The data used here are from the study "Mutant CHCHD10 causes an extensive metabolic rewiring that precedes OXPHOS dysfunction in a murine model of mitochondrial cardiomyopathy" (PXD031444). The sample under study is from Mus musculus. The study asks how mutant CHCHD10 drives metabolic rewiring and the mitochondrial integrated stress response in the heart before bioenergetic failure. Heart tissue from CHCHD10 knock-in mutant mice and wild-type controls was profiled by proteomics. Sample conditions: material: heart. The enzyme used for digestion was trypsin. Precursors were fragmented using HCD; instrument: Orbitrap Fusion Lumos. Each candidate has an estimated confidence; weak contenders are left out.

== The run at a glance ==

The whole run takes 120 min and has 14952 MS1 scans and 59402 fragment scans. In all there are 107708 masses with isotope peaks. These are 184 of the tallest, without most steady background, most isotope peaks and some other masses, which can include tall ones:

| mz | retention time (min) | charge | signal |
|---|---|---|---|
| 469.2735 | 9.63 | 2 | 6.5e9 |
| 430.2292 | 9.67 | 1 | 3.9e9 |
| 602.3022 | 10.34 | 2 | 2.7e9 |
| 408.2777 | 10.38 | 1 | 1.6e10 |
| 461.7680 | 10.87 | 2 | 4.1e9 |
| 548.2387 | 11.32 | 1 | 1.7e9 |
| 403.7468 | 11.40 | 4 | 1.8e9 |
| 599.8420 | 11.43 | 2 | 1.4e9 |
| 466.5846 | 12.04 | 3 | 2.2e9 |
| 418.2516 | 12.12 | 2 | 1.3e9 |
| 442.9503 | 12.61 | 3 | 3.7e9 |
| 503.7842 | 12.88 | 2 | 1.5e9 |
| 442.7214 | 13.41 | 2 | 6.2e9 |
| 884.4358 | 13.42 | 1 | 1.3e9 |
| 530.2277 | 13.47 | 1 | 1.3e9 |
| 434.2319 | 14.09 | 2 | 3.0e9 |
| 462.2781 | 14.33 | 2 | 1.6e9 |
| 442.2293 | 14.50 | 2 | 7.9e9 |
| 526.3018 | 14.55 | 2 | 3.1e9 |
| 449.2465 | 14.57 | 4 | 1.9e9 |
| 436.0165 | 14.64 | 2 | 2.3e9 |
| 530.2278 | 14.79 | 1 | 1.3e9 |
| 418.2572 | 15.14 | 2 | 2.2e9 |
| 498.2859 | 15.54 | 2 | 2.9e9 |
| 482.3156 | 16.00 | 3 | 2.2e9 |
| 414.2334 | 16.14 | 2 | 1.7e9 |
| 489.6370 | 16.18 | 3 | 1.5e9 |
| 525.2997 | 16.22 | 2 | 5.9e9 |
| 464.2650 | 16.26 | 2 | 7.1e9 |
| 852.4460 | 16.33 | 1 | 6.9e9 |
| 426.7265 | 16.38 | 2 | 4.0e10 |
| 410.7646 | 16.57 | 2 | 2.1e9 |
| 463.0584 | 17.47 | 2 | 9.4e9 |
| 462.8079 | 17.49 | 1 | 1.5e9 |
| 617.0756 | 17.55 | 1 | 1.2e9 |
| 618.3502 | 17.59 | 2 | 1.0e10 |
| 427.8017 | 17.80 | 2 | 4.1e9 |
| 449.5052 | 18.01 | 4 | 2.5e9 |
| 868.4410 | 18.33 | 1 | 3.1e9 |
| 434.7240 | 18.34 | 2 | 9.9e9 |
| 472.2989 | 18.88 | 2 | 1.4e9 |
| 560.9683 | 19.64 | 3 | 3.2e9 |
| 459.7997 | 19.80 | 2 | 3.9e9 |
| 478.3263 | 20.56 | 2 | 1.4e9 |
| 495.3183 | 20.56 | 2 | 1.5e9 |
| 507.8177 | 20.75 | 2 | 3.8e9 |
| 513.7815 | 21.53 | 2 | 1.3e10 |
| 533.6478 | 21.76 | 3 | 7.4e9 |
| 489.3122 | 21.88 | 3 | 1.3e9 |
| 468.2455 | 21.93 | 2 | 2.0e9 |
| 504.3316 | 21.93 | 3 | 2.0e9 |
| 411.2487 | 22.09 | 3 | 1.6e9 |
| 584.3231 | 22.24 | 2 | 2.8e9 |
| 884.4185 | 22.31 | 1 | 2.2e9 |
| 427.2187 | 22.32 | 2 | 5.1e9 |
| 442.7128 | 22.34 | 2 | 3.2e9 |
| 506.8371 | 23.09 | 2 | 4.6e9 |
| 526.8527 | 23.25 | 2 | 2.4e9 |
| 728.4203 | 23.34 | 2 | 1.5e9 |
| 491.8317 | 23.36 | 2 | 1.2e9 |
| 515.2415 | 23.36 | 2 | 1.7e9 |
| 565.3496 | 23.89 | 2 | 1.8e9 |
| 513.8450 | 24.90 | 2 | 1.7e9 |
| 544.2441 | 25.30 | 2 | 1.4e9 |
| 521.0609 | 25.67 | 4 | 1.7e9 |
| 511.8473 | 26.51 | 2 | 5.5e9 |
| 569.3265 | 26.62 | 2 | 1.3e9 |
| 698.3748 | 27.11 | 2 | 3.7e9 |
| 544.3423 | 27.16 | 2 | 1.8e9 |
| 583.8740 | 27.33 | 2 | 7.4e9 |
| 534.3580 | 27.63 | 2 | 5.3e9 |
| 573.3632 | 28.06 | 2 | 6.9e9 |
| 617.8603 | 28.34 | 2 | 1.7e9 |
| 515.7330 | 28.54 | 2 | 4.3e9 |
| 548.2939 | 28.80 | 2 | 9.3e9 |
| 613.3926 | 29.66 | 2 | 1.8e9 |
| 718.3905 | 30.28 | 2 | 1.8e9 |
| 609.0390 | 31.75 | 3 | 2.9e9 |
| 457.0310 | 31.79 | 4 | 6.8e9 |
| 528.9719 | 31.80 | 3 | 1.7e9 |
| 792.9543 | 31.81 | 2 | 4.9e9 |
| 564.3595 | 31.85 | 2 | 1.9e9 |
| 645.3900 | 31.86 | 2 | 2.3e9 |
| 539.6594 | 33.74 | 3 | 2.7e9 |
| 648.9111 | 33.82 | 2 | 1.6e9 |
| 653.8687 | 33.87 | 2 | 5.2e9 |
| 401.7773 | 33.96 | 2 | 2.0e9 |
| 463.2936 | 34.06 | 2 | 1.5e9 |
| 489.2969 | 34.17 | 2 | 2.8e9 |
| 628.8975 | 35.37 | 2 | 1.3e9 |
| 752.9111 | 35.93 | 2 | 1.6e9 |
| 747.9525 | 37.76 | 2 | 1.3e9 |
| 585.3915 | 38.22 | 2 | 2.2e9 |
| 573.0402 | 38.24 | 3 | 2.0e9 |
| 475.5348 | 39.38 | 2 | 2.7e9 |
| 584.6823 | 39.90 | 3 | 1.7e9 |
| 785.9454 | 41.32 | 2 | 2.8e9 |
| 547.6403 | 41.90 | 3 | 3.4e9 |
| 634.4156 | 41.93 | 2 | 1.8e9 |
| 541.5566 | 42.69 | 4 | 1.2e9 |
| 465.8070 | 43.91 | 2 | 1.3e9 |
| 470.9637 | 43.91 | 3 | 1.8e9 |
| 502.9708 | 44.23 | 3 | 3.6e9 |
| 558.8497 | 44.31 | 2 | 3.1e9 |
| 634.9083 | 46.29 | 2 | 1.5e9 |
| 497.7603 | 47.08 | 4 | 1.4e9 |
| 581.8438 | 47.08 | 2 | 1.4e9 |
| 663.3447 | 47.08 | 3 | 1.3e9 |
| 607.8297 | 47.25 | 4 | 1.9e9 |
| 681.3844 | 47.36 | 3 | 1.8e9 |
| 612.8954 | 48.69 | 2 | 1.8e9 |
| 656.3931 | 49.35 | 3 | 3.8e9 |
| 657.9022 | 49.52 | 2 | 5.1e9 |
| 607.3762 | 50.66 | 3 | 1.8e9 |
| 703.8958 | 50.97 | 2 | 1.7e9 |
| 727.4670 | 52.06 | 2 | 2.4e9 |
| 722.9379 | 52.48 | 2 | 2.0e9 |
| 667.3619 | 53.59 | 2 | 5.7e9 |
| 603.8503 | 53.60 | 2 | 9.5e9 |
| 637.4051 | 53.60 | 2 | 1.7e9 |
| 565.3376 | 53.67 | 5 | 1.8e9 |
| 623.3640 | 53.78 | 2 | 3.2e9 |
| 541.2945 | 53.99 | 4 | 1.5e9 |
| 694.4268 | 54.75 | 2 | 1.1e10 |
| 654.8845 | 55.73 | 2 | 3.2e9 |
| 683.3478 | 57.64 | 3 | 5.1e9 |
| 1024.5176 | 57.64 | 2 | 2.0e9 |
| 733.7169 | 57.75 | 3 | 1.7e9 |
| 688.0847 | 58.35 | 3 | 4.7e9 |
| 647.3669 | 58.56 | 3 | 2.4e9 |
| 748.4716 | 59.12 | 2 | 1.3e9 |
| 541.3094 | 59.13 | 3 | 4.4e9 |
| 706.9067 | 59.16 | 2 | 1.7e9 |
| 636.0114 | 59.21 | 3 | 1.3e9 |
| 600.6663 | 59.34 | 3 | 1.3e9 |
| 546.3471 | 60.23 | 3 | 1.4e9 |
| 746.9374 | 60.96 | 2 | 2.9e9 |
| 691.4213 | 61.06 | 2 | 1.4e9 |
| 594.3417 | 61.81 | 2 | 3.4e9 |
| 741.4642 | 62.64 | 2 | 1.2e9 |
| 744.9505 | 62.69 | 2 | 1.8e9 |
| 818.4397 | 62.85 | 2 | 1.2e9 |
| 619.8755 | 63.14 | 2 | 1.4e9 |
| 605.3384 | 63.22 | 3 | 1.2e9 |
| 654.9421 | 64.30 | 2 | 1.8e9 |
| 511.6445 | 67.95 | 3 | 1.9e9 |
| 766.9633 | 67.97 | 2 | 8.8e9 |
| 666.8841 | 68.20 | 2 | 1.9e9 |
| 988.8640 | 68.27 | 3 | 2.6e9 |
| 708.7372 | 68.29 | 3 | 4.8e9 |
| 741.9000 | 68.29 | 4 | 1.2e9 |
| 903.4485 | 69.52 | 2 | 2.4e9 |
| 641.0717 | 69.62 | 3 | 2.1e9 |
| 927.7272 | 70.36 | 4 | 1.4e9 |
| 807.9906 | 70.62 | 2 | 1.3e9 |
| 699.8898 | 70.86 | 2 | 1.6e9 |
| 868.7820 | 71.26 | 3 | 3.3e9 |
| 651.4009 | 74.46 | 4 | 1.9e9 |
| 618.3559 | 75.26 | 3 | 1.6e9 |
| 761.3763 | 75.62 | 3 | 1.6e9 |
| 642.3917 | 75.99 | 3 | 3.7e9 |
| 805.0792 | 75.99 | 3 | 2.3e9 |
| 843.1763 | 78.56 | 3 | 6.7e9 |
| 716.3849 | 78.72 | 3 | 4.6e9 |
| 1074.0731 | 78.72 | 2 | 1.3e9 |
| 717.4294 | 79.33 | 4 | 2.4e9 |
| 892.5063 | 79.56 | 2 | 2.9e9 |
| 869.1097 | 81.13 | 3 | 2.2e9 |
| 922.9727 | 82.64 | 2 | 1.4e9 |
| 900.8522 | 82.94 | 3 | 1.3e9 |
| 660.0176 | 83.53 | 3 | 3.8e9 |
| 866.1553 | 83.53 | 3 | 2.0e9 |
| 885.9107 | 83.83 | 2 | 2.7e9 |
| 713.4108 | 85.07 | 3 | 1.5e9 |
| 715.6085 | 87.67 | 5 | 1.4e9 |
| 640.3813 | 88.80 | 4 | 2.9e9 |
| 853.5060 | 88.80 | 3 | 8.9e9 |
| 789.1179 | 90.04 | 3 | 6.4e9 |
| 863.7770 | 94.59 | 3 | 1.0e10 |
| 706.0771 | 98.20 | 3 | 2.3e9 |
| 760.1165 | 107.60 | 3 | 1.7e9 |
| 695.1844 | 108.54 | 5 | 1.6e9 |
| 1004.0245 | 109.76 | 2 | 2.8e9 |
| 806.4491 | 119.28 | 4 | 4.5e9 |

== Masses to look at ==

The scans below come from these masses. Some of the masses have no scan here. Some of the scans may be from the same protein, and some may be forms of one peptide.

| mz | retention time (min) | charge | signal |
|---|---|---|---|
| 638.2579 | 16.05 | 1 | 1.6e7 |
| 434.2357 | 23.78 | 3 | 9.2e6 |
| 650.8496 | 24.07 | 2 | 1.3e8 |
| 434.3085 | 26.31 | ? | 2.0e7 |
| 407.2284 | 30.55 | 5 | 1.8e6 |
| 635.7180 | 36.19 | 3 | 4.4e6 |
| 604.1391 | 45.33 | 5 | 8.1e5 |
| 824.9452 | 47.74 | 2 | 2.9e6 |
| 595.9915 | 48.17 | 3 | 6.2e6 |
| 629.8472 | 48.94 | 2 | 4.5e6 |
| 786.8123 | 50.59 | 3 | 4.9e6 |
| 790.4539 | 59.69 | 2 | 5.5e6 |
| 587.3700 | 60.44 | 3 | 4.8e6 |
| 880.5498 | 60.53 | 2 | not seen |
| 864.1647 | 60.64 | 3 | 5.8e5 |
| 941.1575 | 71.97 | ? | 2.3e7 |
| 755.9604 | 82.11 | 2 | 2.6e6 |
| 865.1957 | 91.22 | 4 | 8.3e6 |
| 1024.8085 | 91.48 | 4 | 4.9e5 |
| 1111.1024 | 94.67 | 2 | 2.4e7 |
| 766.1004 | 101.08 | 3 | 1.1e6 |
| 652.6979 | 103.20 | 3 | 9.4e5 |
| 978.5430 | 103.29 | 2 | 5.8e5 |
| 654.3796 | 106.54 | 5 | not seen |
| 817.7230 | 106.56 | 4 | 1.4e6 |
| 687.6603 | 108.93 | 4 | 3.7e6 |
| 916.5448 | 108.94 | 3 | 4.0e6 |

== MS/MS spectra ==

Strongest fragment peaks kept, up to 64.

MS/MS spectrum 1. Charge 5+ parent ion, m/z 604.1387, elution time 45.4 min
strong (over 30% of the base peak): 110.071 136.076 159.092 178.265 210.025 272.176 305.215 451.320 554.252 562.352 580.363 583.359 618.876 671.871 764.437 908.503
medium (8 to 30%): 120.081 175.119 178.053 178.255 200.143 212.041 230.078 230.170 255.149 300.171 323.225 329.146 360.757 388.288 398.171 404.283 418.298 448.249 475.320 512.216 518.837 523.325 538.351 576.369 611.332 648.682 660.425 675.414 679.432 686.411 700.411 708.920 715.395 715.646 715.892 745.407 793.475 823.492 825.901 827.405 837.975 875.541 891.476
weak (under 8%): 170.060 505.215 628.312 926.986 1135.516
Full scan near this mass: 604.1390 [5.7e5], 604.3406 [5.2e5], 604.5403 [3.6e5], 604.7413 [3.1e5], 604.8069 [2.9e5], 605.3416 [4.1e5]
Candidate peptides:
- [+304.2071]-K[+304.2071]LEGEAYQFHC[+57.0215]AVPGNK[+304.2071]R (confidence 99%)
Protein: Intermembrane lipid transfer protein VPS13C (Vps13c, Q8BX70)
Peak labels:
175.119  y1 +R
875.541  y5
523.325  y7^2+ +AV
671.871  y9^2+ +HC[+57.0215]
448.249  y9^3+
745.407  y10^2+ +F
518.837  b4^2+
583.359  b5^2+ +E
618.876  b6^2+ +A
700.411  b7^2+ +Y
764.437  b8^2+ +Q
837.975  b9^2+ +F
110.071  immonium H
120.081  immonium F
136.076  immonium Y
305.215  intact tag

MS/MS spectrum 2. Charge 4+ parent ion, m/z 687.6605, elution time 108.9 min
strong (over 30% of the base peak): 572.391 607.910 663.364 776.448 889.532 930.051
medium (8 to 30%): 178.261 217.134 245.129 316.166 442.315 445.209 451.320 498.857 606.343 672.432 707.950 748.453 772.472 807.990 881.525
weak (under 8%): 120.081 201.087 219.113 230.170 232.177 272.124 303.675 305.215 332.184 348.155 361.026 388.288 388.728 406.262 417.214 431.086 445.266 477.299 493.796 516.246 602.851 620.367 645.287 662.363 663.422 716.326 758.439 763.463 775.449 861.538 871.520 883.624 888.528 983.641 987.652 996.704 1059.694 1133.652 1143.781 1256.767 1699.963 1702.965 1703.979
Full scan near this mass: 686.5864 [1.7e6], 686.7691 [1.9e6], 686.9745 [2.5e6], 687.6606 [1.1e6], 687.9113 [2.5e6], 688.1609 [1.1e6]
Candidate peptides:
- [+304.2071]-TAEGLLPFAEAEAFLK[+304.2071]K[+304.2071] (confidence 99%)
Protein: MAP7 domain-containing protein 1 (Map7d1, A2AJI0)
Peak labels:
451.320  y1 +K[+304.2071]
883.624  y2 +K[+304.2071]
442.315  y2^2+
996.704  y3 +L
498.857  y3^2+
1143.781  y4 +F
572.391  y4^2+
607.910  y5^2+ +A
672.432  y6^2+ +E
707.950  y7^2+ +A
772.472  y8^2+ +E
807.990  y9^2+ +A
881.525  y10^2+ +F
930.051  y11^2+ +P
620.367  y11^3+
406.262  b1 +[+304.2071]-T
477.299  b2 +A
606.343  b3 +E
663.364  b4 +G
776.448  b5 +L
889.532  b6 +L
1133.652  b8 +PF
663.422  y6-H2O^2+
763.463  y8-H2O^2+
758.439  b5-H2O
871.520  b6-H2O
748.453  a5
861.538  a6
201.087  internal AE
217.134  internal PF-CO
219.113  internal FA
245.129  internal PF
272.124  internal AEA
316.166  internal PFA
348.155  internal FAE
445.209  internal PFAE
516.246  internal PFAEA
645.287  internal PFAEAE
120.081  immonium F
305.215  intact tag

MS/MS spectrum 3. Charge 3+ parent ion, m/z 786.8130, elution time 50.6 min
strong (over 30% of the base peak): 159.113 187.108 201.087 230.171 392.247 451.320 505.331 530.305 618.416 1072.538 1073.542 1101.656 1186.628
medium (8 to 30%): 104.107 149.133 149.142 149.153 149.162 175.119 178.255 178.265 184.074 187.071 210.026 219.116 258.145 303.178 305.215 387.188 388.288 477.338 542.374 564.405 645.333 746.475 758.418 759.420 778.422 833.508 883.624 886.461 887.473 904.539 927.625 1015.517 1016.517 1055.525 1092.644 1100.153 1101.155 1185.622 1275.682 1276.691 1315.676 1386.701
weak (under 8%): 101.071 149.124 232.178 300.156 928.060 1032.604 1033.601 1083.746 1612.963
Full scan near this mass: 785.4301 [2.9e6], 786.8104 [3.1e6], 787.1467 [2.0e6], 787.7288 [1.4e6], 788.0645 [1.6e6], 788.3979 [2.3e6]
Candidate peptides:
- [+304.2071]-SIIQSAQQDSIK[+304.2071]K[+304.2071] (confidence 99%)
Protein: Stalled ribosome sensor GCN1 (Gcn1, E9PVA8)
Peak labels:
451.320  y1 +K[+304.2071]
883.624  y2 +K[+304.2071]
1083.746  y4 +SI
542.374  y4^2+
1612.963  y9
392.247  b1 +[+304.2071]-S
505.331  b2 +I
618.416  b3 +I
746.475  b4 +Q
833.508  b5 +S
904.539  b6 +A
1032.604  b7 +Q
1275.682  b9 +QD
477.338  a2
101.071  immonium Q
305.215  intact tag
1033.601  b7 isotope
1276.691  b9 isotope

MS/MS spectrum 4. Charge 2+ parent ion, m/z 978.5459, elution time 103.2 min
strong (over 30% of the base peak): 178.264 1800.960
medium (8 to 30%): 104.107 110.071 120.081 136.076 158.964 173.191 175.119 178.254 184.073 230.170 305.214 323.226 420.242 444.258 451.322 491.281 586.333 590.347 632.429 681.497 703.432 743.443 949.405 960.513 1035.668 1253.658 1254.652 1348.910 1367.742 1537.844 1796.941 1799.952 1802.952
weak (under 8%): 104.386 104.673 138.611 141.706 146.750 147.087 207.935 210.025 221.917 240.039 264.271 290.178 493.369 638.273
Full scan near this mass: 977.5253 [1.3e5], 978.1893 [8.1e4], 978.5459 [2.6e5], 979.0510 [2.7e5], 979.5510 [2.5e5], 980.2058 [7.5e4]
Candidate peptides:
- [+304.2071]-DAVLFFSESLVPTAR (confidence 99%)
Protein: Stalled ribosome sensor GCN1 (Gcn1, E9PVA8)
Peak labels:
175.119  y1 +R
444.258  y4 +PTA
743.443  y7 +SLV
1253.658  y11
420.242  b1 +[+304.2071]-D
491.281  b2 +A
590.347  b3 +V
703.432  b4 +L
120.081  immonium F
305.214  intact tag
1254.652  y11 isotope

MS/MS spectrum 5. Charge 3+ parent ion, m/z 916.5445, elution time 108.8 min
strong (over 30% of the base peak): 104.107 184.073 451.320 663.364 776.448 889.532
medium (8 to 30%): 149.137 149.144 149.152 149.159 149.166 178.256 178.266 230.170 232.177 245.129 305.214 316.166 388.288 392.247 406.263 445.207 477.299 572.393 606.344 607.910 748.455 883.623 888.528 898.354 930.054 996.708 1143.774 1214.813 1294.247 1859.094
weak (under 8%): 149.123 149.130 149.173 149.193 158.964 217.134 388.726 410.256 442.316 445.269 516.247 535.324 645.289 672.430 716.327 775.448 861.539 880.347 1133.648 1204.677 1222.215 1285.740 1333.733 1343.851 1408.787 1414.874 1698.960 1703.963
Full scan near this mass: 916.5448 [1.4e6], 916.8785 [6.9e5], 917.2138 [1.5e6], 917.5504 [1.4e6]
Same neutral mass as scan 2, at another charge and at about the same time. Recurring here: that scan's y2, y2^2+, y3, y4, y4^2+, y5^2+, y6^2+ and y11^2+.
Candidate peptides:
- [+304.2071]-TAEGLLPFAEAEAFLK[+304.2071]K[+304.2071] (confidence 99%)
Protein: MAP7 domain-containing protein 1 (Map7d1, A2AJI0)
Peak labels:
451.320  y1 +K[+304.2071]
883.623  y2 +K[+304.2071]
442.316  y2^2+
996.708  y3 +L
1143.774  y4 +F
572.393  y4^2+
1214.813  y5 +A
607.910  y5^2+
1343.851  y6 +E
672.430  y6^2+
1859.094  y11
930.054  y11^2+
406.263  b1 +[+304.2071]-T
477.299  b2 +A
606.344  b3 +E
663.364  b4 +G
776.448  b5 +L
889.532  b6 +L
1133.648  b8 +PF
1333.733  b10 +AE
748.455  a5
861.539  a6
217.134  internal PF-CO
245.129  internal PF
316.166  internal PFA
445.207  internal PFAE
516.247  internal PFAEA
645.289  internal PFAEAE
305.214  intact tag

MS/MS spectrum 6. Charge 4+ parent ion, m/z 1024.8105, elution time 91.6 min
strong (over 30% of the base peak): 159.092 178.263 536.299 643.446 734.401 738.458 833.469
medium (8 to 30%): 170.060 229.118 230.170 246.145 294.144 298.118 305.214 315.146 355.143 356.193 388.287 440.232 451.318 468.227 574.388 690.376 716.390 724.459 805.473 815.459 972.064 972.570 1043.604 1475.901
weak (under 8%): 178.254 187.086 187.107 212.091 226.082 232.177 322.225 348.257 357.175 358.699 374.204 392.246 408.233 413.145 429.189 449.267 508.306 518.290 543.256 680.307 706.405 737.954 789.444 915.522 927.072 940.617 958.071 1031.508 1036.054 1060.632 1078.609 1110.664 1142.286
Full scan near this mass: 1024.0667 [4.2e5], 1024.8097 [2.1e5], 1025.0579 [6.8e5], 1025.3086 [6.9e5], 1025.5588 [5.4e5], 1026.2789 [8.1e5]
Candidate peptides:
- [+304.2071]-SGSPTVPIK[+304.2071]PPC[+57.0215]IPNGK[+304.2071]ENFSGGTSLWQNI with an M+1 precursor (confidence 55%)
- [+304.2071]-SGSPTVPIK[+304.2071]PPC[+57.0215]IPN[+0.9840]GK[+304.2071]ENFSGGTSLWQNI (confidence 25%)
- [+304.2071]-SGSPTVPIK[+304.2071]PPC[+57.0215]IPNGK[+304.2071]EN[+0.9840]FSGGTSLWQNI (confidence 5%)
Protein: Calcium/calmodulin-dependent protein kinase type II subunit delta (Camk2d, Q6PHZ2)
Peak labels (top candidate):
246.145  y2 +NI
374.204  y3 +Q
392.246  b1 +[+304.2071]-S
449.267  b2 +G
536.299  b3 +S
734.401  b5 +PT
833.469  b6 +V
1043.604  b8 +PI
1475.901  b9 +K[+304.2071]
738.458  b9^2+
915.522  b12^2+ +PPC[+57.0215]
972.064  b13^2+ +I
229.118  y2-NH3
356.193  y3-H2O
357.175  y3-NH3
543.256  y4-NH3
518.290  b3-H2O
716.390  b5-H2O
815.459  b6-H2O
508.306  a3
706.405  a5
805.473  a6
315.146  internal WQ
355.143  internal PPC[+57.0215]
429.189  internal WQN
468.227  internal PPC[+57.0215]I
643.446  internal PIK[+304.2071]
940.617  internal PTVPIK[+304.2071]
159.092  immonium W
305.214  intact tag
972.570  b13^2+ isotope

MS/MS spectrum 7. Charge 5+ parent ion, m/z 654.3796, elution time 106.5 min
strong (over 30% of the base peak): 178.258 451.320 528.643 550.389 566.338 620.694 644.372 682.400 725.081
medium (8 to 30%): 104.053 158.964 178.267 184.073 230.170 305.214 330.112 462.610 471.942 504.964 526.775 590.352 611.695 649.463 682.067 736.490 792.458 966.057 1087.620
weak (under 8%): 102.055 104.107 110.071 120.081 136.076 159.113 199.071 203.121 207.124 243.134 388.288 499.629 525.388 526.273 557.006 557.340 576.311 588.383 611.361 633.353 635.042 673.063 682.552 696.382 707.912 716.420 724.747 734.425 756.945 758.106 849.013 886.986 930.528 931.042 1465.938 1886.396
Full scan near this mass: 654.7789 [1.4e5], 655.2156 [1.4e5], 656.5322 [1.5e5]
Candidate peptides:
- [+304.2071]-VNDK[+304.2071]NPHVALYALEVMESVVK[+304.2071] (confidence 99%)
Protein: Hepatocyte growth factor-regulated tyrosine kinase substrate (Hgs, Q99LI8)
Peak labels:
451.320  y1 +K[+304.2071]
550.389  y2 +V
649.463  y3 +V
736.490  y4 +S
633.353  b3 +[+304.2071]-VND
590.352  b5^2+ +K[+304.2071]N
471.942  b7^3+ +PH
756.945  b8^2+ +V
504.964  b8^3+
792.458  b9^2+ +A
528.643  b9^3+
566.338  b10^3+ +L
930.528  b11^2+ +Y
620.694  b11^3+
966.057  b12^2+ +A
644.372  b12^3+
682.067  b13^3+ +L
725.081  b14^3+ +E
758.106  b15^3+ +V
243.134  internal LE
102.055  immonium E
104.053  immonium M
110.071  immonium H
136.076  immonium Y
305.214  intact tag
682.400  b13^3+ isotope

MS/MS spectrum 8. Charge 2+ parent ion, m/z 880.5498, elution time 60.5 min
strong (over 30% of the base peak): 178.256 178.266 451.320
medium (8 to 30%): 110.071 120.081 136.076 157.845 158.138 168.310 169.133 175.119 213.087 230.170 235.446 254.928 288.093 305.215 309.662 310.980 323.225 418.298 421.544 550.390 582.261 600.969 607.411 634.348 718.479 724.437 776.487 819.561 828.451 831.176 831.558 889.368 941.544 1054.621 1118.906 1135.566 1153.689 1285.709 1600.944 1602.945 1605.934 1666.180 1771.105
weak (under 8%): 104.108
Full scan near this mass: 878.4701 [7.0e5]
Candidate peptides:
- [+304.2071]-LGHTDILVGVK[+304.2071] (confidence 99%)
Protein: Exosome complex exonuclease RRP42 (Exosc7, Q9D0M0)
Peak labels:
451.320  y1 +K[+304.2071]
550.390  y2 +V
607.411  y3 +G
819.561  y5 +LV
418.298  b1 +[+304.2071]-L
828.451  b5
941.544  b6 +I
1054.621  b7 +L
1153.689  b8 +V
110.071  immonium H
305.215  intact tag

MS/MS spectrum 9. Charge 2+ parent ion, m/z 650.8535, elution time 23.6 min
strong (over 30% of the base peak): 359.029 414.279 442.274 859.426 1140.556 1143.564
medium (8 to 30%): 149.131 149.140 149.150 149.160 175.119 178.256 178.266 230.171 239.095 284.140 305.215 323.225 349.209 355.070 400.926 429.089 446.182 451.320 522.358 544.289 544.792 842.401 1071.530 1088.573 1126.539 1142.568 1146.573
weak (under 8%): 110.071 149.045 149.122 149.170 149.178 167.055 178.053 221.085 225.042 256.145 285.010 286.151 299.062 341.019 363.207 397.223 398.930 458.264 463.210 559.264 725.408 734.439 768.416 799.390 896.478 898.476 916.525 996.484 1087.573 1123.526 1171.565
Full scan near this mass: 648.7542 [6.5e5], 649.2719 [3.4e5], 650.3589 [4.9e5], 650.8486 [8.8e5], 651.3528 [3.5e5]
Candidate peptides:
- [+304.2071]-HPWIC[+57.0215]QR (confidence 90%)
Protein: Calcium/calmodulin-dependent protein kinase type II subunit delta (Camk2d, Q6PHZ2)
Peak labels:
175.119  y1 +R
463.210  y3 +C[+57.0215]Q
859.426  y6 +PWI
442.274  b1 +[+304.2071]-H
725.408  b3 +PW
286.151  y2-NH3
446.182  y3-NH3
559.264  y4-NH3
842.401  y6-NH3
414.279  a1
397.223  internal PWI
110.071  immonium H
305.215  intact tag

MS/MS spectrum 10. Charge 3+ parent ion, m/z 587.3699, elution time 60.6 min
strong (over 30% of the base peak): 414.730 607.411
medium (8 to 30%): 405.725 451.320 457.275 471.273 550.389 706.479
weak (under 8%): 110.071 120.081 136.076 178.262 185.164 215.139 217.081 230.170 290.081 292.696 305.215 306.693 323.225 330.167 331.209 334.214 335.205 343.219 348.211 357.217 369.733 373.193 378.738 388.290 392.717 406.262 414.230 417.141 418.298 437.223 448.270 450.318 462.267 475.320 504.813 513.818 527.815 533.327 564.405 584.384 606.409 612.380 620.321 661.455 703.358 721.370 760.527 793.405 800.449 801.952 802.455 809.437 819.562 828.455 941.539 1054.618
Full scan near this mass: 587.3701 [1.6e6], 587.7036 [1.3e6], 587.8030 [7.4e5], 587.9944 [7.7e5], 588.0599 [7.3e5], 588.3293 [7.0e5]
Same neutral mass as scan 8, in a different charge state and at about the same time. Shared peaks include scan 8's b1, b5, b6, b7, y1, y2, y3 and y5.
Candidate peptides:
- [+304.2071]-LGHTDILVGVK[+304.2071] (confidence 99%)
Protein: Exosome complex exonuclease RRP42 (Exosc7, Q9D0M0)
Peak labels:
451.320  y1 +K[+304.2071]
550.389  y2 +V
607.411  y3 +G
706.479  y4 +V
819.562  y5 +L
448.270  y10^3+
418.298  b1 +[+304.2071]-L
475.320  b2 +G
612.380  b3 +H
306.693  b3^2+
357.217  b4^2+ +T
828.455  b5 +D
414.730  b5^2+
941.539  b6 +I
471.273  b6^2+
1054.618  b7 +L
527.815  b7^2+
348.211  b4-H2O^2+
405.725  b5-H2O^2+
462.267  b6-H2O^2+
584.384  a3
217.081  internal TD
330.167  internal TDI
110.071  immonium H
305.215  intact tag

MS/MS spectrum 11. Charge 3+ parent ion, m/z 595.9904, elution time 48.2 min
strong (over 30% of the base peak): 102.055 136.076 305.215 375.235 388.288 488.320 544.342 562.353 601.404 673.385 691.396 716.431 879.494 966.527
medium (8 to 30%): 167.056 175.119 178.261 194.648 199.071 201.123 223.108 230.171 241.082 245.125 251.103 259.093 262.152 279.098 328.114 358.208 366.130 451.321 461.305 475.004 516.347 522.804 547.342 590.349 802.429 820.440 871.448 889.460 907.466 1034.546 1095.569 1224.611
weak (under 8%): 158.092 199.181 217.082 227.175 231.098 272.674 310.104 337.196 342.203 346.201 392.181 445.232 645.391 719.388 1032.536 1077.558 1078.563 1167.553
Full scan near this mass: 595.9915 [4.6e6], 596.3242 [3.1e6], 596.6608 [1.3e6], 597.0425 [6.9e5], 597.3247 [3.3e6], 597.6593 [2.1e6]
Candidate peptides:
- EK[+304.2071]EESYDLILSR (confidence 99%)
Protein: Glutathione S-transferase A4 (Gsta4, P24472)
Peak labels:
175.119  y1 +R
262.152  y2 +S
375.235  y3 +L
488.320  y4 +I
601.404  y5 +L
716.431  y6 +D
879.494  y7 +Y
966.527  y8 +S
1095.569  y9 +E
1224.611  y10 +E
562.353  b2 +EK[+304.2071]
691.396  b3 +E
346.201  b3^2+
820.440  b4 +E
907.466  b5 +S
158.092  y1-NH3
245.125  y2-NH3
358.208  y3-NH3
1077.558  y9-H2O
544.342  b2-H2O
272.674  b2-H2O^2+
673.385  b3-H2O
337.196  b3-H2O^2+
802.429  b4-H2O
889.460  b5-H2O
445.232  b5-H2O^2+
1167.553  b7-H2O
102.055  a1
199.071  internal ES-H2O
199.181  internal LI-CO
201.123  internal LS
217.082  internal ES
223.108  internal SY-CO
227.175  internal LI
231.098  internal EE-CO
241.082  internal EE-H2O
251.103  internal SY
259.093  internal EE
279.098  internal YD
342.203  internal DLI
366.130  internal SYD
392.181  internal YDL
136.076  immonium Y
305.215  intact tag
1078.563  y9-H2O isotope

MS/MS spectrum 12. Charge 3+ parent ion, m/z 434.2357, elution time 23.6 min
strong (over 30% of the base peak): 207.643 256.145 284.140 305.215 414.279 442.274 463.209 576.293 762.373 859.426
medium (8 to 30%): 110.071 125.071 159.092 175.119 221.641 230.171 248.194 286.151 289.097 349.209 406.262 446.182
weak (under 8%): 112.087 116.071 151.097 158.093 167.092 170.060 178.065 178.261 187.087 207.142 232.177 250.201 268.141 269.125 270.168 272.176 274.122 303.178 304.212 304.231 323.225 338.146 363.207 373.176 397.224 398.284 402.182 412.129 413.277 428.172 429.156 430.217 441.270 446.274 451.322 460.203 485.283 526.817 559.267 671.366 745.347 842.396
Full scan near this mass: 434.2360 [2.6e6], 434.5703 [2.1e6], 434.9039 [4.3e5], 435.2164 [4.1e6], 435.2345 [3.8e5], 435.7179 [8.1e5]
The same neutral mass as scan 9, in a different charge state and at about the same time. The peaks in common include that scan's b1, y1, y3 and y6.
Candidate peptides:
- [+304.2071]-HPWIC[+57.0215]QR (confidence 99%)
Protein: Calcium/calmodulin-dependent protein kinase type II subunit delta (Camk2d, Q6PHZ2)
Peak labels:
175.119  y1 +R
303.178  y2 +Q
463.209  y3 +C[+57.0215]
576.293  y4 +I
762.373  y5 +W
859.426  y6 +P
430.217  y6^2+
442.274  b1 +[+304.2071]-H
221.641  b1^2+
270.168  b2^2+ +P
363.207  b3^2+ +W
158.093  y1-NH3
286.151  y2-NH3
446.182  y3-NH3
559.267  y4-NH3
745.347  y5-NH3
373.176  y5-NH3^2+
842.396  y6-NH3
414.279  a1
256.145  internal PW-CO
274.122  internal IC[+57.0215]
284.140  internal PW
289.097  internal C[+57.0215]Q
397.224  internal PWI
402.182  internal IC[+57.0215]Q
460.203  internal WIC[+57.0215]
110.071  immonium H
112.087  immonium R-NH3
159.092  immonium W
305.215  intact tag

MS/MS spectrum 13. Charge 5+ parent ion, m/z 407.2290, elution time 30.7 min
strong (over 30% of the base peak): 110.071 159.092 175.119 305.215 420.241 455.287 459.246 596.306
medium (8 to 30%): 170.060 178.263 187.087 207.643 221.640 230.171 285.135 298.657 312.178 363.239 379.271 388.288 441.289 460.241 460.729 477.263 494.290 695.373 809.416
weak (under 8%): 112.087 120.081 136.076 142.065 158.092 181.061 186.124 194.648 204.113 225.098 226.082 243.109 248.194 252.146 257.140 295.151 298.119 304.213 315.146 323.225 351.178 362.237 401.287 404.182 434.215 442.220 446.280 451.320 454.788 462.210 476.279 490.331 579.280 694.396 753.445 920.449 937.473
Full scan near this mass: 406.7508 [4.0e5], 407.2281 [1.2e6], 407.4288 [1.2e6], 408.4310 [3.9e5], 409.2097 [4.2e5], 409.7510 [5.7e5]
Candidate peptides:
- [+304.2071]-DGK[+304.2071]WQNVHFHR (confidence 99%)
Protein: Calcium/calmodulin-dependent protein kinase type II subunit delta (Camk2d, Q6PHZ2)
Peak labels:
175.119  y1 +R
312.178  y2 +H
459.246  y3 +F
596.306  y4 +H
298.657  y4^2+
695.373  y5 +V
809.416  y6 +N
937.473  y7 +Q
420.241  b1 +[+304.2071]-D
477.263  b2 +G
455.287  b3^2+ +K[+304.2071]
158.092  y1-NH3
295.151  y2-NH3
442.220  y3-NH3
579.280  y4-NH3
920.449  y7-NH3
460.729  y7-NH3^2+
446.280  b3-H2O^2+
243.109  internal QN
257.140  internal HF-CO
285.135  internal HF
315.146  internal WQ
351.178  internal NVH
490.331  internal GK[+304.2071]
110.071  immonium H
112.087  immonium R-NH3
120.081  immonium F
159.092  immonium W
305.215  intact tag

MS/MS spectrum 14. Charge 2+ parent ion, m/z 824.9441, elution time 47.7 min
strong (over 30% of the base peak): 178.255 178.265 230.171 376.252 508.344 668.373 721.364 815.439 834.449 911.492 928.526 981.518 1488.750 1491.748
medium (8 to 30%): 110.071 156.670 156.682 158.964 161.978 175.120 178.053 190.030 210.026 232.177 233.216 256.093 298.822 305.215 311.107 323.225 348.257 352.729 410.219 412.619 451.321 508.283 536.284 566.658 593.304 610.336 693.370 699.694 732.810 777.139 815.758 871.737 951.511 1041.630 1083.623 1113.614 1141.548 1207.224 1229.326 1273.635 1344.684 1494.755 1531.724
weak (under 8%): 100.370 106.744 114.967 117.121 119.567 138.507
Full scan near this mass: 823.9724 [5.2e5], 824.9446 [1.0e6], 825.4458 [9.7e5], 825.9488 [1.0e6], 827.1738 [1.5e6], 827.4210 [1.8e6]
Candidate peptides:
- [+304.2071]-AC[+57.0215]GQIFC[+57.0215]GK[+304.2071] (confidence 99%)
Protein: Hepatocyte growth factor-regulated tyrosine kinase substrate (Hgs, Q99LI8)
Peak labels:
451.321  y1 +K[+304.2071]
508.344  y2 +G
668.373  y3 +C[+57.0215]
815.439  y4 +F
928.526  y5 +I
1113.614  y7 +GQ
1273.635  y8 +C[+57.0215]
376.252  b1 +[+304.2071]-A
536.284  b2 +C[+57.0215]
593.304  b3 +G
721.364  b4 +Q
834.449  b5 +I
981.518  b6 +F
1141.548  b7 +C[+57.0215]
911.492  y5-NH3
348.257  a1
508.283  a2
693.370  a4
305.215  intact tag

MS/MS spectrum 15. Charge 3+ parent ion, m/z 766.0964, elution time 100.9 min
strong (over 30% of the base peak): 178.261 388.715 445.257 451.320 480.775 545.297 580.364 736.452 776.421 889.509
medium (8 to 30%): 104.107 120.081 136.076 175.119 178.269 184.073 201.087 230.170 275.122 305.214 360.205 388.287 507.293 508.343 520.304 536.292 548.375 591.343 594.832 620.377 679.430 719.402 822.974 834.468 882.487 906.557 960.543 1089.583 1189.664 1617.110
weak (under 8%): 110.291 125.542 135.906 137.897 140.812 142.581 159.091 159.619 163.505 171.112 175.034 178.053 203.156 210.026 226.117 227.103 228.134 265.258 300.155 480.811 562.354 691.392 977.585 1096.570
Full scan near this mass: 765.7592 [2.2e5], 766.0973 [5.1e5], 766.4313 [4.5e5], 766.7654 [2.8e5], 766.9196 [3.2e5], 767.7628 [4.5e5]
Candidate peptides:
- [+304.2071]-SGAAQGLAEVMAGLGVEK[+304.2071] (confidence 90%)
Protein: Stalled ribosome sensor GCN1 (Gcn1, E9PVA8)
Peak labels:
451.320  y1 +K[+304.2071]
580.364  y2 +E
679.430  y3 +V
736.452  y4 +G
906.557  y6 +GL
520.304  b3 +[+304.2071]-SGA
591.343  b4 +A
719.402  b5 +Q
776.421  b6 +G
889.509  b7 +L
960.543  b8 +A
1089.583  b9 +E
562.354  y2-H2O
228.134  internal GLG
300.155  internal AEV
305.214  intact tag

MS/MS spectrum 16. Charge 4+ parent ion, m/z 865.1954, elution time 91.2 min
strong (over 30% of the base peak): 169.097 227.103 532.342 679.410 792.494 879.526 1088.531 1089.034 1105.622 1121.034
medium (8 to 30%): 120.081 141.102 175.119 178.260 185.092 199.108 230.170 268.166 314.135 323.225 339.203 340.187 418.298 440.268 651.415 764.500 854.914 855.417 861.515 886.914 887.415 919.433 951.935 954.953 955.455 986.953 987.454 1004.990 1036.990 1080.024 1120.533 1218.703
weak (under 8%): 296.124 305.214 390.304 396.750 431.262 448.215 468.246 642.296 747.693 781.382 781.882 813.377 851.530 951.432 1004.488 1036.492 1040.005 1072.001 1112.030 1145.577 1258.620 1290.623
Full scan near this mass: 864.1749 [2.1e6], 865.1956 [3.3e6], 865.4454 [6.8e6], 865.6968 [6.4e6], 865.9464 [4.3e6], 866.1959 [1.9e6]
Candidate peptides:
- [+304.2071]-SPPHELAGPGMERPAWGTEQPGARVPWSR (confidence 35%)
Peak labels:
175.119  y1 +R
1088.531  b18^2+
1080.024  b18-NH3^2+
305.214  intact tag
1089.034  b18^2+ isotope

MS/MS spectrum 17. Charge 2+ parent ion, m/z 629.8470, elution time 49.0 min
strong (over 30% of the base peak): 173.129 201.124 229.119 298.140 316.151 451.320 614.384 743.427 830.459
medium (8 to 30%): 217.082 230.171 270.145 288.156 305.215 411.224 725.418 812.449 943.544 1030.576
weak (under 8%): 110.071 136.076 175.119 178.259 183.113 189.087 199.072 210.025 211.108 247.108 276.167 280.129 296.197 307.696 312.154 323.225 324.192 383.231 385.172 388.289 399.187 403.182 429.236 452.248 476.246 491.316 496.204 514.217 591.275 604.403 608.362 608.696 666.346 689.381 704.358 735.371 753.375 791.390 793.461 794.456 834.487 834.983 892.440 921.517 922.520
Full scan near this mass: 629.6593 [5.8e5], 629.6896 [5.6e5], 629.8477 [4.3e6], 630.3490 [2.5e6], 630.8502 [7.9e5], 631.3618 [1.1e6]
Candidate peptides:
- DISLSEYK[+304.2071] (confidence 99%)
Protein: Peroxiredoxin-1 (Prdx1, P35700)
Peak labels:
451.320  y1 +K[+304.2071]
614.384  y2 +Y
743.427  y3 +E
830.459  y4 +S
943.544  y5 +L
1030.576  y6 +S
229.119  b2 +DI
316.151  b3 +S
429.236  b4 +L
725.418  y3-H2O
812.449  y4-H2O
211.108  b2-H2O
298.140  b3-H2O
411.224  b4-H2O
201.124  a2
288.156  a3
189.087  internal SE-CO
199.072  internal SE-H2O
217.082  internal SE
136.076  immonium Y
305.215  intact tag

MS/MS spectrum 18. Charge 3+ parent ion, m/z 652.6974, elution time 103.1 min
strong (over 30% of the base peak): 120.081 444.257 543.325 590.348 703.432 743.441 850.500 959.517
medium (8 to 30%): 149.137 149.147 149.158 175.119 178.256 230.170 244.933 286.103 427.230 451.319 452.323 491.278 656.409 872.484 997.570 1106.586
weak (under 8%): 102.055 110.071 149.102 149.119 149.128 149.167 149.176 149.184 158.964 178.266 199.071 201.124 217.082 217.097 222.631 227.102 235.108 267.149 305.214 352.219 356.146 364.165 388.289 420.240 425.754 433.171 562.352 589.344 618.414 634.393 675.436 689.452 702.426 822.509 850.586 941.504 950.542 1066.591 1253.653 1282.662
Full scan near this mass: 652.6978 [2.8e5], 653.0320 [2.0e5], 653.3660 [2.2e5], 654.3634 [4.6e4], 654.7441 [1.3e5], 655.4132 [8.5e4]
Same neutral mass as scan 4, at another charge and at about the same time. The peaks in common include that scan's b1, b2, b3, b4, y1, y4, y7 and y11.
Candidate peptides:
- [+304.2071]-DAVLFFSESLVPTAR (confidence 99%)
Protein: Stalled ribosome sensor GCN1 (Gcn1, E9PVA8)
Peak labels:
175.119  y1 +R
444.257  y4 +PTA
222.631  y4^2+
543.325  y5 +V
656.409  y6 +L
743.441  y7 +S
872.484  y8 +E
959.517  y9 +S
1106.586  y10 +F
1253.653  y11 +F
420.240  b1 +[+304.2071]-D
491.278  b2 +A
590.348  b3 +V
703.432  b4 +L
850.500  b5 +F
997.570  b6 +F
427.230  y4-NH3
941.504  y9-H2O
1066.591  b7-H2O
1282.662  b9-H2O
562.352  a3
675.436  a4
822.509  a5
199.071  internal SE-H2O
201.124  internal SL
217.082  internal SE
217.097  internal FS-H2O
235.108  internal FS
102.055  immonium E
120.081  immonium F
305.214  intact tag

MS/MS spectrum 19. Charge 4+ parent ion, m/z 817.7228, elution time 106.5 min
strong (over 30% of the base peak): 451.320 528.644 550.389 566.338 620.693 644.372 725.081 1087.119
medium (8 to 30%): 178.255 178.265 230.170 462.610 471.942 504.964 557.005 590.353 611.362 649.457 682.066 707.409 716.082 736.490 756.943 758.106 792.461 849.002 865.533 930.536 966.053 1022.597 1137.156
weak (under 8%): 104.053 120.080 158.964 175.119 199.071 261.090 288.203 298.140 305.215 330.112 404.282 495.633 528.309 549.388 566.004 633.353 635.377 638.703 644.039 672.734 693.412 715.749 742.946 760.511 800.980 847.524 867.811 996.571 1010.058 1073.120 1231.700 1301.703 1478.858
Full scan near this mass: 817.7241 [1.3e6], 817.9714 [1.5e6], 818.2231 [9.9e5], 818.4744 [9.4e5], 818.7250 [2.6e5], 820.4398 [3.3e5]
The same neutral mass as scan 7, in a different charge state and at about the same time. Recurring here: scan 7's b12^3+, b13^3+, b14^3+, b15^3+, y1, y2, y3 and y4.
Candidate peptides:
- [+304.2071]-VNDK[+304.2071]NPHVALYALEVMESVVK[+304.2071] (confidence 99%)
Protein: Hepatocyte growth factor-regulated tyrosine kinase substrate (Hgs, Q99LI8)
Peak labels:
451.320  y1 +K[+304.2071]
550.389  y2 +V
649.457  y3 +V
736.490  y4 +S
865.533  y5 +E
996.571  y6 +M
404.282  b1 +[+304.2071]-V
633.353  b3 +ND
590.353  b5^2+ +K[+304.2071]N
707.409  b7^2+ +PH
471.942  b7^3+
756.943  b8^2+ +V
504.964  b8^3+
792.461  b9^2+ +A
528.644  b9^3+
849.002  b10^2+ +L
566.338  b10^3+
930.536  b11^2+ +Y
620.693  b11^3+
966.053  b12^2+ +A
644.372  b12^3+
1022.597  b13^2+ +L
682.066  b13^3+
1087.119  b14^2+ +E
725.081  b14^3+
758.106  b15^3+ +V
847.524  y5-H2O
1301.703  b18-NH3^2+
261.090  internal ME
104.053  immonium M
305.215  intact tag

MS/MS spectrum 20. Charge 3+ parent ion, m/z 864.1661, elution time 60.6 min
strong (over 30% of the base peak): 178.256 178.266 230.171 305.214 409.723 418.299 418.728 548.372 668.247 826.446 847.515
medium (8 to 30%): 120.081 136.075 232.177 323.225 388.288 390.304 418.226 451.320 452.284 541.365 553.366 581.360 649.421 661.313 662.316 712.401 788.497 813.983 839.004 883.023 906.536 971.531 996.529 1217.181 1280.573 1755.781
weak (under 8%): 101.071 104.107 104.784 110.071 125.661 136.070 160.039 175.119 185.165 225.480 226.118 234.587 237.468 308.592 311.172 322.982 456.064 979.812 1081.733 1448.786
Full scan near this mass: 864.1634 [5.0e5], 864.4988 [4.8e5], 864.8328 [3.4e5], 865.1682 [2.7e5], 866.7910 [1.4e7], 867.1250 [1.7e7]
Candidate peptides:
- [+304.2071]-LYMNPGAESELK[+304.2071]TPK[+304.2071] (confidence 99%)
Protein: Intermembrane lipid transfer protein VPS13C (Vps13c, Q8BX70)
Peak labels:
451.320  y1 +K[+304.2071]
548.372  y2 +P
649.421  y3 +T
1081.733  y4 +K[+304.2071]
541.365  y4^2+
883.023  y11^2+
418.299  b1 +[+304.2071]-L
581.360  b2 +Y
712.401  b3 +M
826.446  b4 +N
971.531  b12^2+
390.304  a1
553.366  a2
226.118  internal PGA
136.075  immonium Y
305.214  intact tag

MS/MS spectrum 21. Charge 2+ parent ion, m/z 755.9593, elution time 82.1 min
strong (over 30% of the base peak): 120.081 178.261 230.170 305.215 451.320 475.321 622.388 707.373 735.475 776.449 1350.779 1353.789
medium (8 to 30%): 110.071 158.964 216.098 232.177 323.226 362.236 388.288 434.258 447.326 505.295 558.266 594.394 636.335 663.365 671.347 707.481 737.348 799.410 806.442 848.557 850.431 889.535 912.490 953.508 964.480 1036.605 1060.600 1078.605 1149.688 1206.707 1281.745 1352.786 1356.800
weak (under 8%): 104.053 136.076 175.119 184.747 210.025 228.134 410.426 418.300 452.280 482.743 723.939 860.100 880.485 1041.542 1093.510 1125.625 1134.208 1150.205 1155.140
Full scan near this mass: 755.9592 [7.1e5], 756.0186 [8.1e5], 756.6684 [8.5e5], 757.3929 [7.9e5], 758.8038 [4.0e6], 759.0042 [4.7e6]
Candidate peptides:
- [+304.2071]-GLFIID[-18.0106]DK[+304.2071] (confidence 45%)
- [+304.2071]-GLFIIDD[-18.0106]K[+304.2071] (confidence 45%)
Protein: Peroxiredoxin-1 (Prdx1, P35700) (or a close relative)
Peak labels (top candidate):
451.320  y1 +K[+304.2071]
663.365  y3 +D[-18.0106]D
776.449  y4 +I
889.535  y5 +I
1036.605  y6 +F
1149.688  y7 +L
362.236  b1 +[+304.2071]-G
475.321  b2 +L
622.388  b3 +F
735.475  b4 +I
848.557  b5 +I
1060.600  b7 +D[-18.0106]D
447.326  a2
594.394  a3
707.481  a4
120.081  immonium F
305.215  intact tag

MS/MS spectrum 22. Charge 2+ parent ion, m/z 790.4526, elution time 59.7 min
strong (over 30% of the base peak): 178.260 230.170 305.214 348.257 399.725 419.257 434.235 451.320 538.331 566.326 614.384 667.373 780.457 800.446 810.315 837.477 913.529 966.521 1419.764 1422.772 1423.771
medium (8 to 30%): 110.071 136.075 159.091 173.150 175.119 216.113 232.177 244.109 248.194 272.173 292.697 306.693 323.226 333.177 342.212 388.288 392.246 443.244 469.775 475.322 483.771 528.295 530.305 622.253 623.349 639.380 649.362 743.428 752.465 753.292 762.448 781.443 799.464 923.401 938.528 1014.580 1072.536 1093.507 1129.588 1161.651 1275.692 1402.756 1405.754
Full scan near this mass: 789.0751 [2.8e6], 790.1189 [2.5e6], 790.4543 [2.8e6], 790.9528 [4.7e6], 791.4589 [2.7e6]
Candidate peptides:
- [+304.2071]-NFTLGEYK[+304.2071] (confidence 99%)
Protein: Pentatricopeptide repeat-containing protein 2, mitochondrial (Ptcd2, Q8R3K3)
Peak labels:
451.320  y1 +K[+304.2071]
614.384  y2 +Y
743.428  y3 +E
800.446  y4 +G
913.529  y5 +L
1014.580  y6 +T
1161.651  y7 +F
419.257  b1 +[+304.2071]-N
566.326  b2 +F
667.373  b3 +T
780.457  b4 +L
837.477  b5 +G
966.521  b6 +E
1129.588  b7 +Y
649.362  b3-H2O
762.448  b4-H2O
538.331  a2
639.380  a3
752.465  a4
938.528  a6
781.443  precursor-H2O^2+
136.075  immonium Y
305.214  intact tag

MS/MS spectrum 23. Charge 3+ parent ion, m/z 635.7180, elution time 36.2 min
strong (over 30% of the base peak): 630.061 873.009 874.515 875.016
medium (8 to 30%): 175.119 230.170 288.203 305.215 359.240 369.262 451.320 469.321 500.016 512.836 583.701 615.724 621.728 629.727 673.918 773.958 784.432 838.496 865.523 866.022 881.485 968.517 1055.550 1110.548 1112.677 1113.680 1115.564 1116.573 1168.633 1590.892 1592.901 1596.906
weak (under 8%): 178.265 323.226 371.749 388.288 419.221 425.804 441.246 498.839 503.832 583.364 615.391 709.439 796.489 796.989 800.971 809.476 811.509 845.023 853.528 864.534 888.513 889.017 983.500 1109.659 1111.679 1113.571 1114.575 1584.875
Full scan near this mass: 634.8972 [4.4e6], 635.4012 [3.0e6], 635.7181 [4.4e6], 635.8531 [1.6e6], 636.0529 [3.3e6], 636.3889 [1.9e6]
Candidate peptides:
- [+304.2071]-K[+304.2071]LSSPPQAEAIR (confidence 99%)
Protein: N-lysine methyltransferase SMYD2 (Smyd2, Q8R5A0)
Peak labels:
175.119  y1 +R
288.203  y2 +I
359.240  y3 +A
784.432  y7
881.485  y8 +P
441.246  y8^2+
968.517  y9 +S
1055.550  y10 +S
1168.633  y11 +L
369.262  b1^2+ +[+304.2071]-K[+304.2071]
425.804  b2^2+ +L
469.321  b3^2+ +S
512.836  b4^2+ +S
673.918  b7^2+ +PPQ
709.439  b8^2+ +A
773.958  b9^2+ +E
809.476  b10^2+ +A
866.022  b11^2+ +I
503.832  b4-H2O^2+
800.971  b10-NH3^2+
305.215  intact tag

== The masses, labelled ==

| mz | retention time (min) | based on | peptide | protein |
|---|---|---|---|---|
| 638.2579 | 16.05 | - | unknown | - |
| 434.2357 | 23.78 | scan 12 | [+304.2071]-HPWIC[+57.0215]QR | Camk2d |
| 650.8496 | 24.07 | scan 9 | [+304.2071]-HPWIC[+57.0215]QR | Camk2d |
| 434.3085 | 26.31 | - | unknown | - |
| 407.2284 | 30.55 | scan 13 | [+304.2071]-DGK[+304.2071]WQNVHFHR | Camk2d |
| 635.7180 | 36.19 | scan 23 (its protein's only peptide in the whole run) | [+304.2071]-K[+304.2071]LSSPPQAEAIR | Smyd2 (rests on one peptide) |
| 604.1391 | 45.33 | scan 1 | [+304.2071]-K[+304.2071]LEGEAYQFHC[+57.0215]AVPGNK[+304.2071]R | Vps13c |
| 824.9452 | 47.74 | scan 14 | [+304.2071]-AC[+57.0215]GQIFC[+57.0215]GK[+304.2071] | Hgs |
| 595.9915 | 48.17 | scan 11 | EK[+304.2071]EESYDLILSR | Gsta4 |
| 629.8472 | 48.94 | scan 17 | DISLSEYK[+304.2071] | Prdx1 |
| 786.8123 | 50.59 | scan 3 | [+304.2071]-SIIQSAQQDSIK[+304.2071]K[+304.2071] | Gcn1 |
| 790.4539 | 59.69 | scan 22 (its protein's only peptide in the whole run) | [+304.2071]-NFTLGEYK[+304.2071] | Ptcd2 (rests on one peptide) |
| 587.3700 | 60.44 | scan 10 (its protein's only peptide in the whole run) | [+304.2071]-LGHTDILVGVK[+304.2071] | Exosc7 (rests on one peptide) |
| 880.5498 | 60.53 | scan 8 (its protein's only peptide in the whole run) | [+304.2071]-LGHTDILVGVK[+304.2071] | Exosc7 (rests on one peptide) |
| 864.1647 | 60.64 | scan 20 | [+304.2071]-LYMNPGAESELK[+304.2071]TPK[+304.2071] | Vps13c |
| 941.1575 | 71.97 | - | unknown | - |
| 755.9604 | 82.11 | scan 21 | [+304.2071]-GLFIID[-18.0106]DK[+304.2071] (site uncertain) | Prdx1 (or a close relative) |
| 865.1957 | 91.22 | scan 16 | [+304.2071]-SPPHELAGPGMERPAWGTEQPGARVPWSR (only a guess) | - |
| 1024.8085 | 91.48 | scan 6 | [+304.2071]-SGSPTVPIK[+304.2071]PPC[+57.0215]IPNGK[+304.2071]ENFSGGTSLWQNI with an M+1 precursor (uncertain) | Camk2d |
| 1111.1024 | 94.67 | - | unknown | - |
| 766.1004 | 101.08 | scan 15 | [+304.2071]-SGAAQGLAEVMAGLGVEK[+304.2071] | Gcn1 |
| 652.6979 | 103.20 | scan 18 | [+304.2071]-DAVLFFSESLVPTAR | Gcn1 |
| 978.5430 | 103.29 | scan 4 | [+304.2071]-DAVLFFSESLVPTAR | Gcn1 |
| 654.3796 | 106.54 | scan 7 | [+304.2071]-VNDK[+304.2071]NPHVALYALEVMESVVK[+304.2071] | Hgs |
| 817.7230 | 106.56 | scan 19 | [+304.2071]-VNDK[+304.2071]NPHVALYALEVMESVVK[+304.2071] | Hgs |
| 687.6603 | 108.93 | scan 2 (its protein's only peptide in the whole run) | [+304.2071]-TAEGLLPFAEAEAFLK[+304.2071]K[+304.2071] | Map7d1 (rests on one peptide) |
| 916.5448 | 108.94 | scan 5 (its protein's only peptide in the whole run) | [+304.2071]-TAEGLLPFAEAEAFLK[+304.2071]K[+304.2071] | Map7d1 (rests on one peptide) |

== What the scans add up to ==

- Scans 1 and 20: 2 peptides of Intermembrane lipid transfer protein VPS13C (Vps13c, Q8BX70). These scans cover residues 305-319 and 3621-3638 of its 3748 residues.
- Scans 3, 4, 15 and 18: 3 peptides of Stalled ribosome sensor GCN1 (Gcn1, E9PVA8). These scans cover residues 777-789, 1714-1731 and 1997-2011 of its 2671 residues.
- Scans 6, 9, 12 and 13: 3 peptides of Calcium/calmodulin-dependent protein kinase type II subunit delta (Camk2d, Q6PHZ2). These scans cover residues 269-275 and 459-499 of its 499 residues.
- Scans 7, 14 and 19: 2 peptides of Hepatocyte growth factor-regulated tyrosine kinase substrate (Hgs, Q99LI8). These scans cover residues 53-73 and 184-192 of its 775 residues.
- Scans 17 and 21: 2 peptides of Peroxiredoxin-1 (Prdx1, P35700). These scans cover residues 28-35 and 129-136 of its 199 residues. 1 of the peptides could also come from a close relative.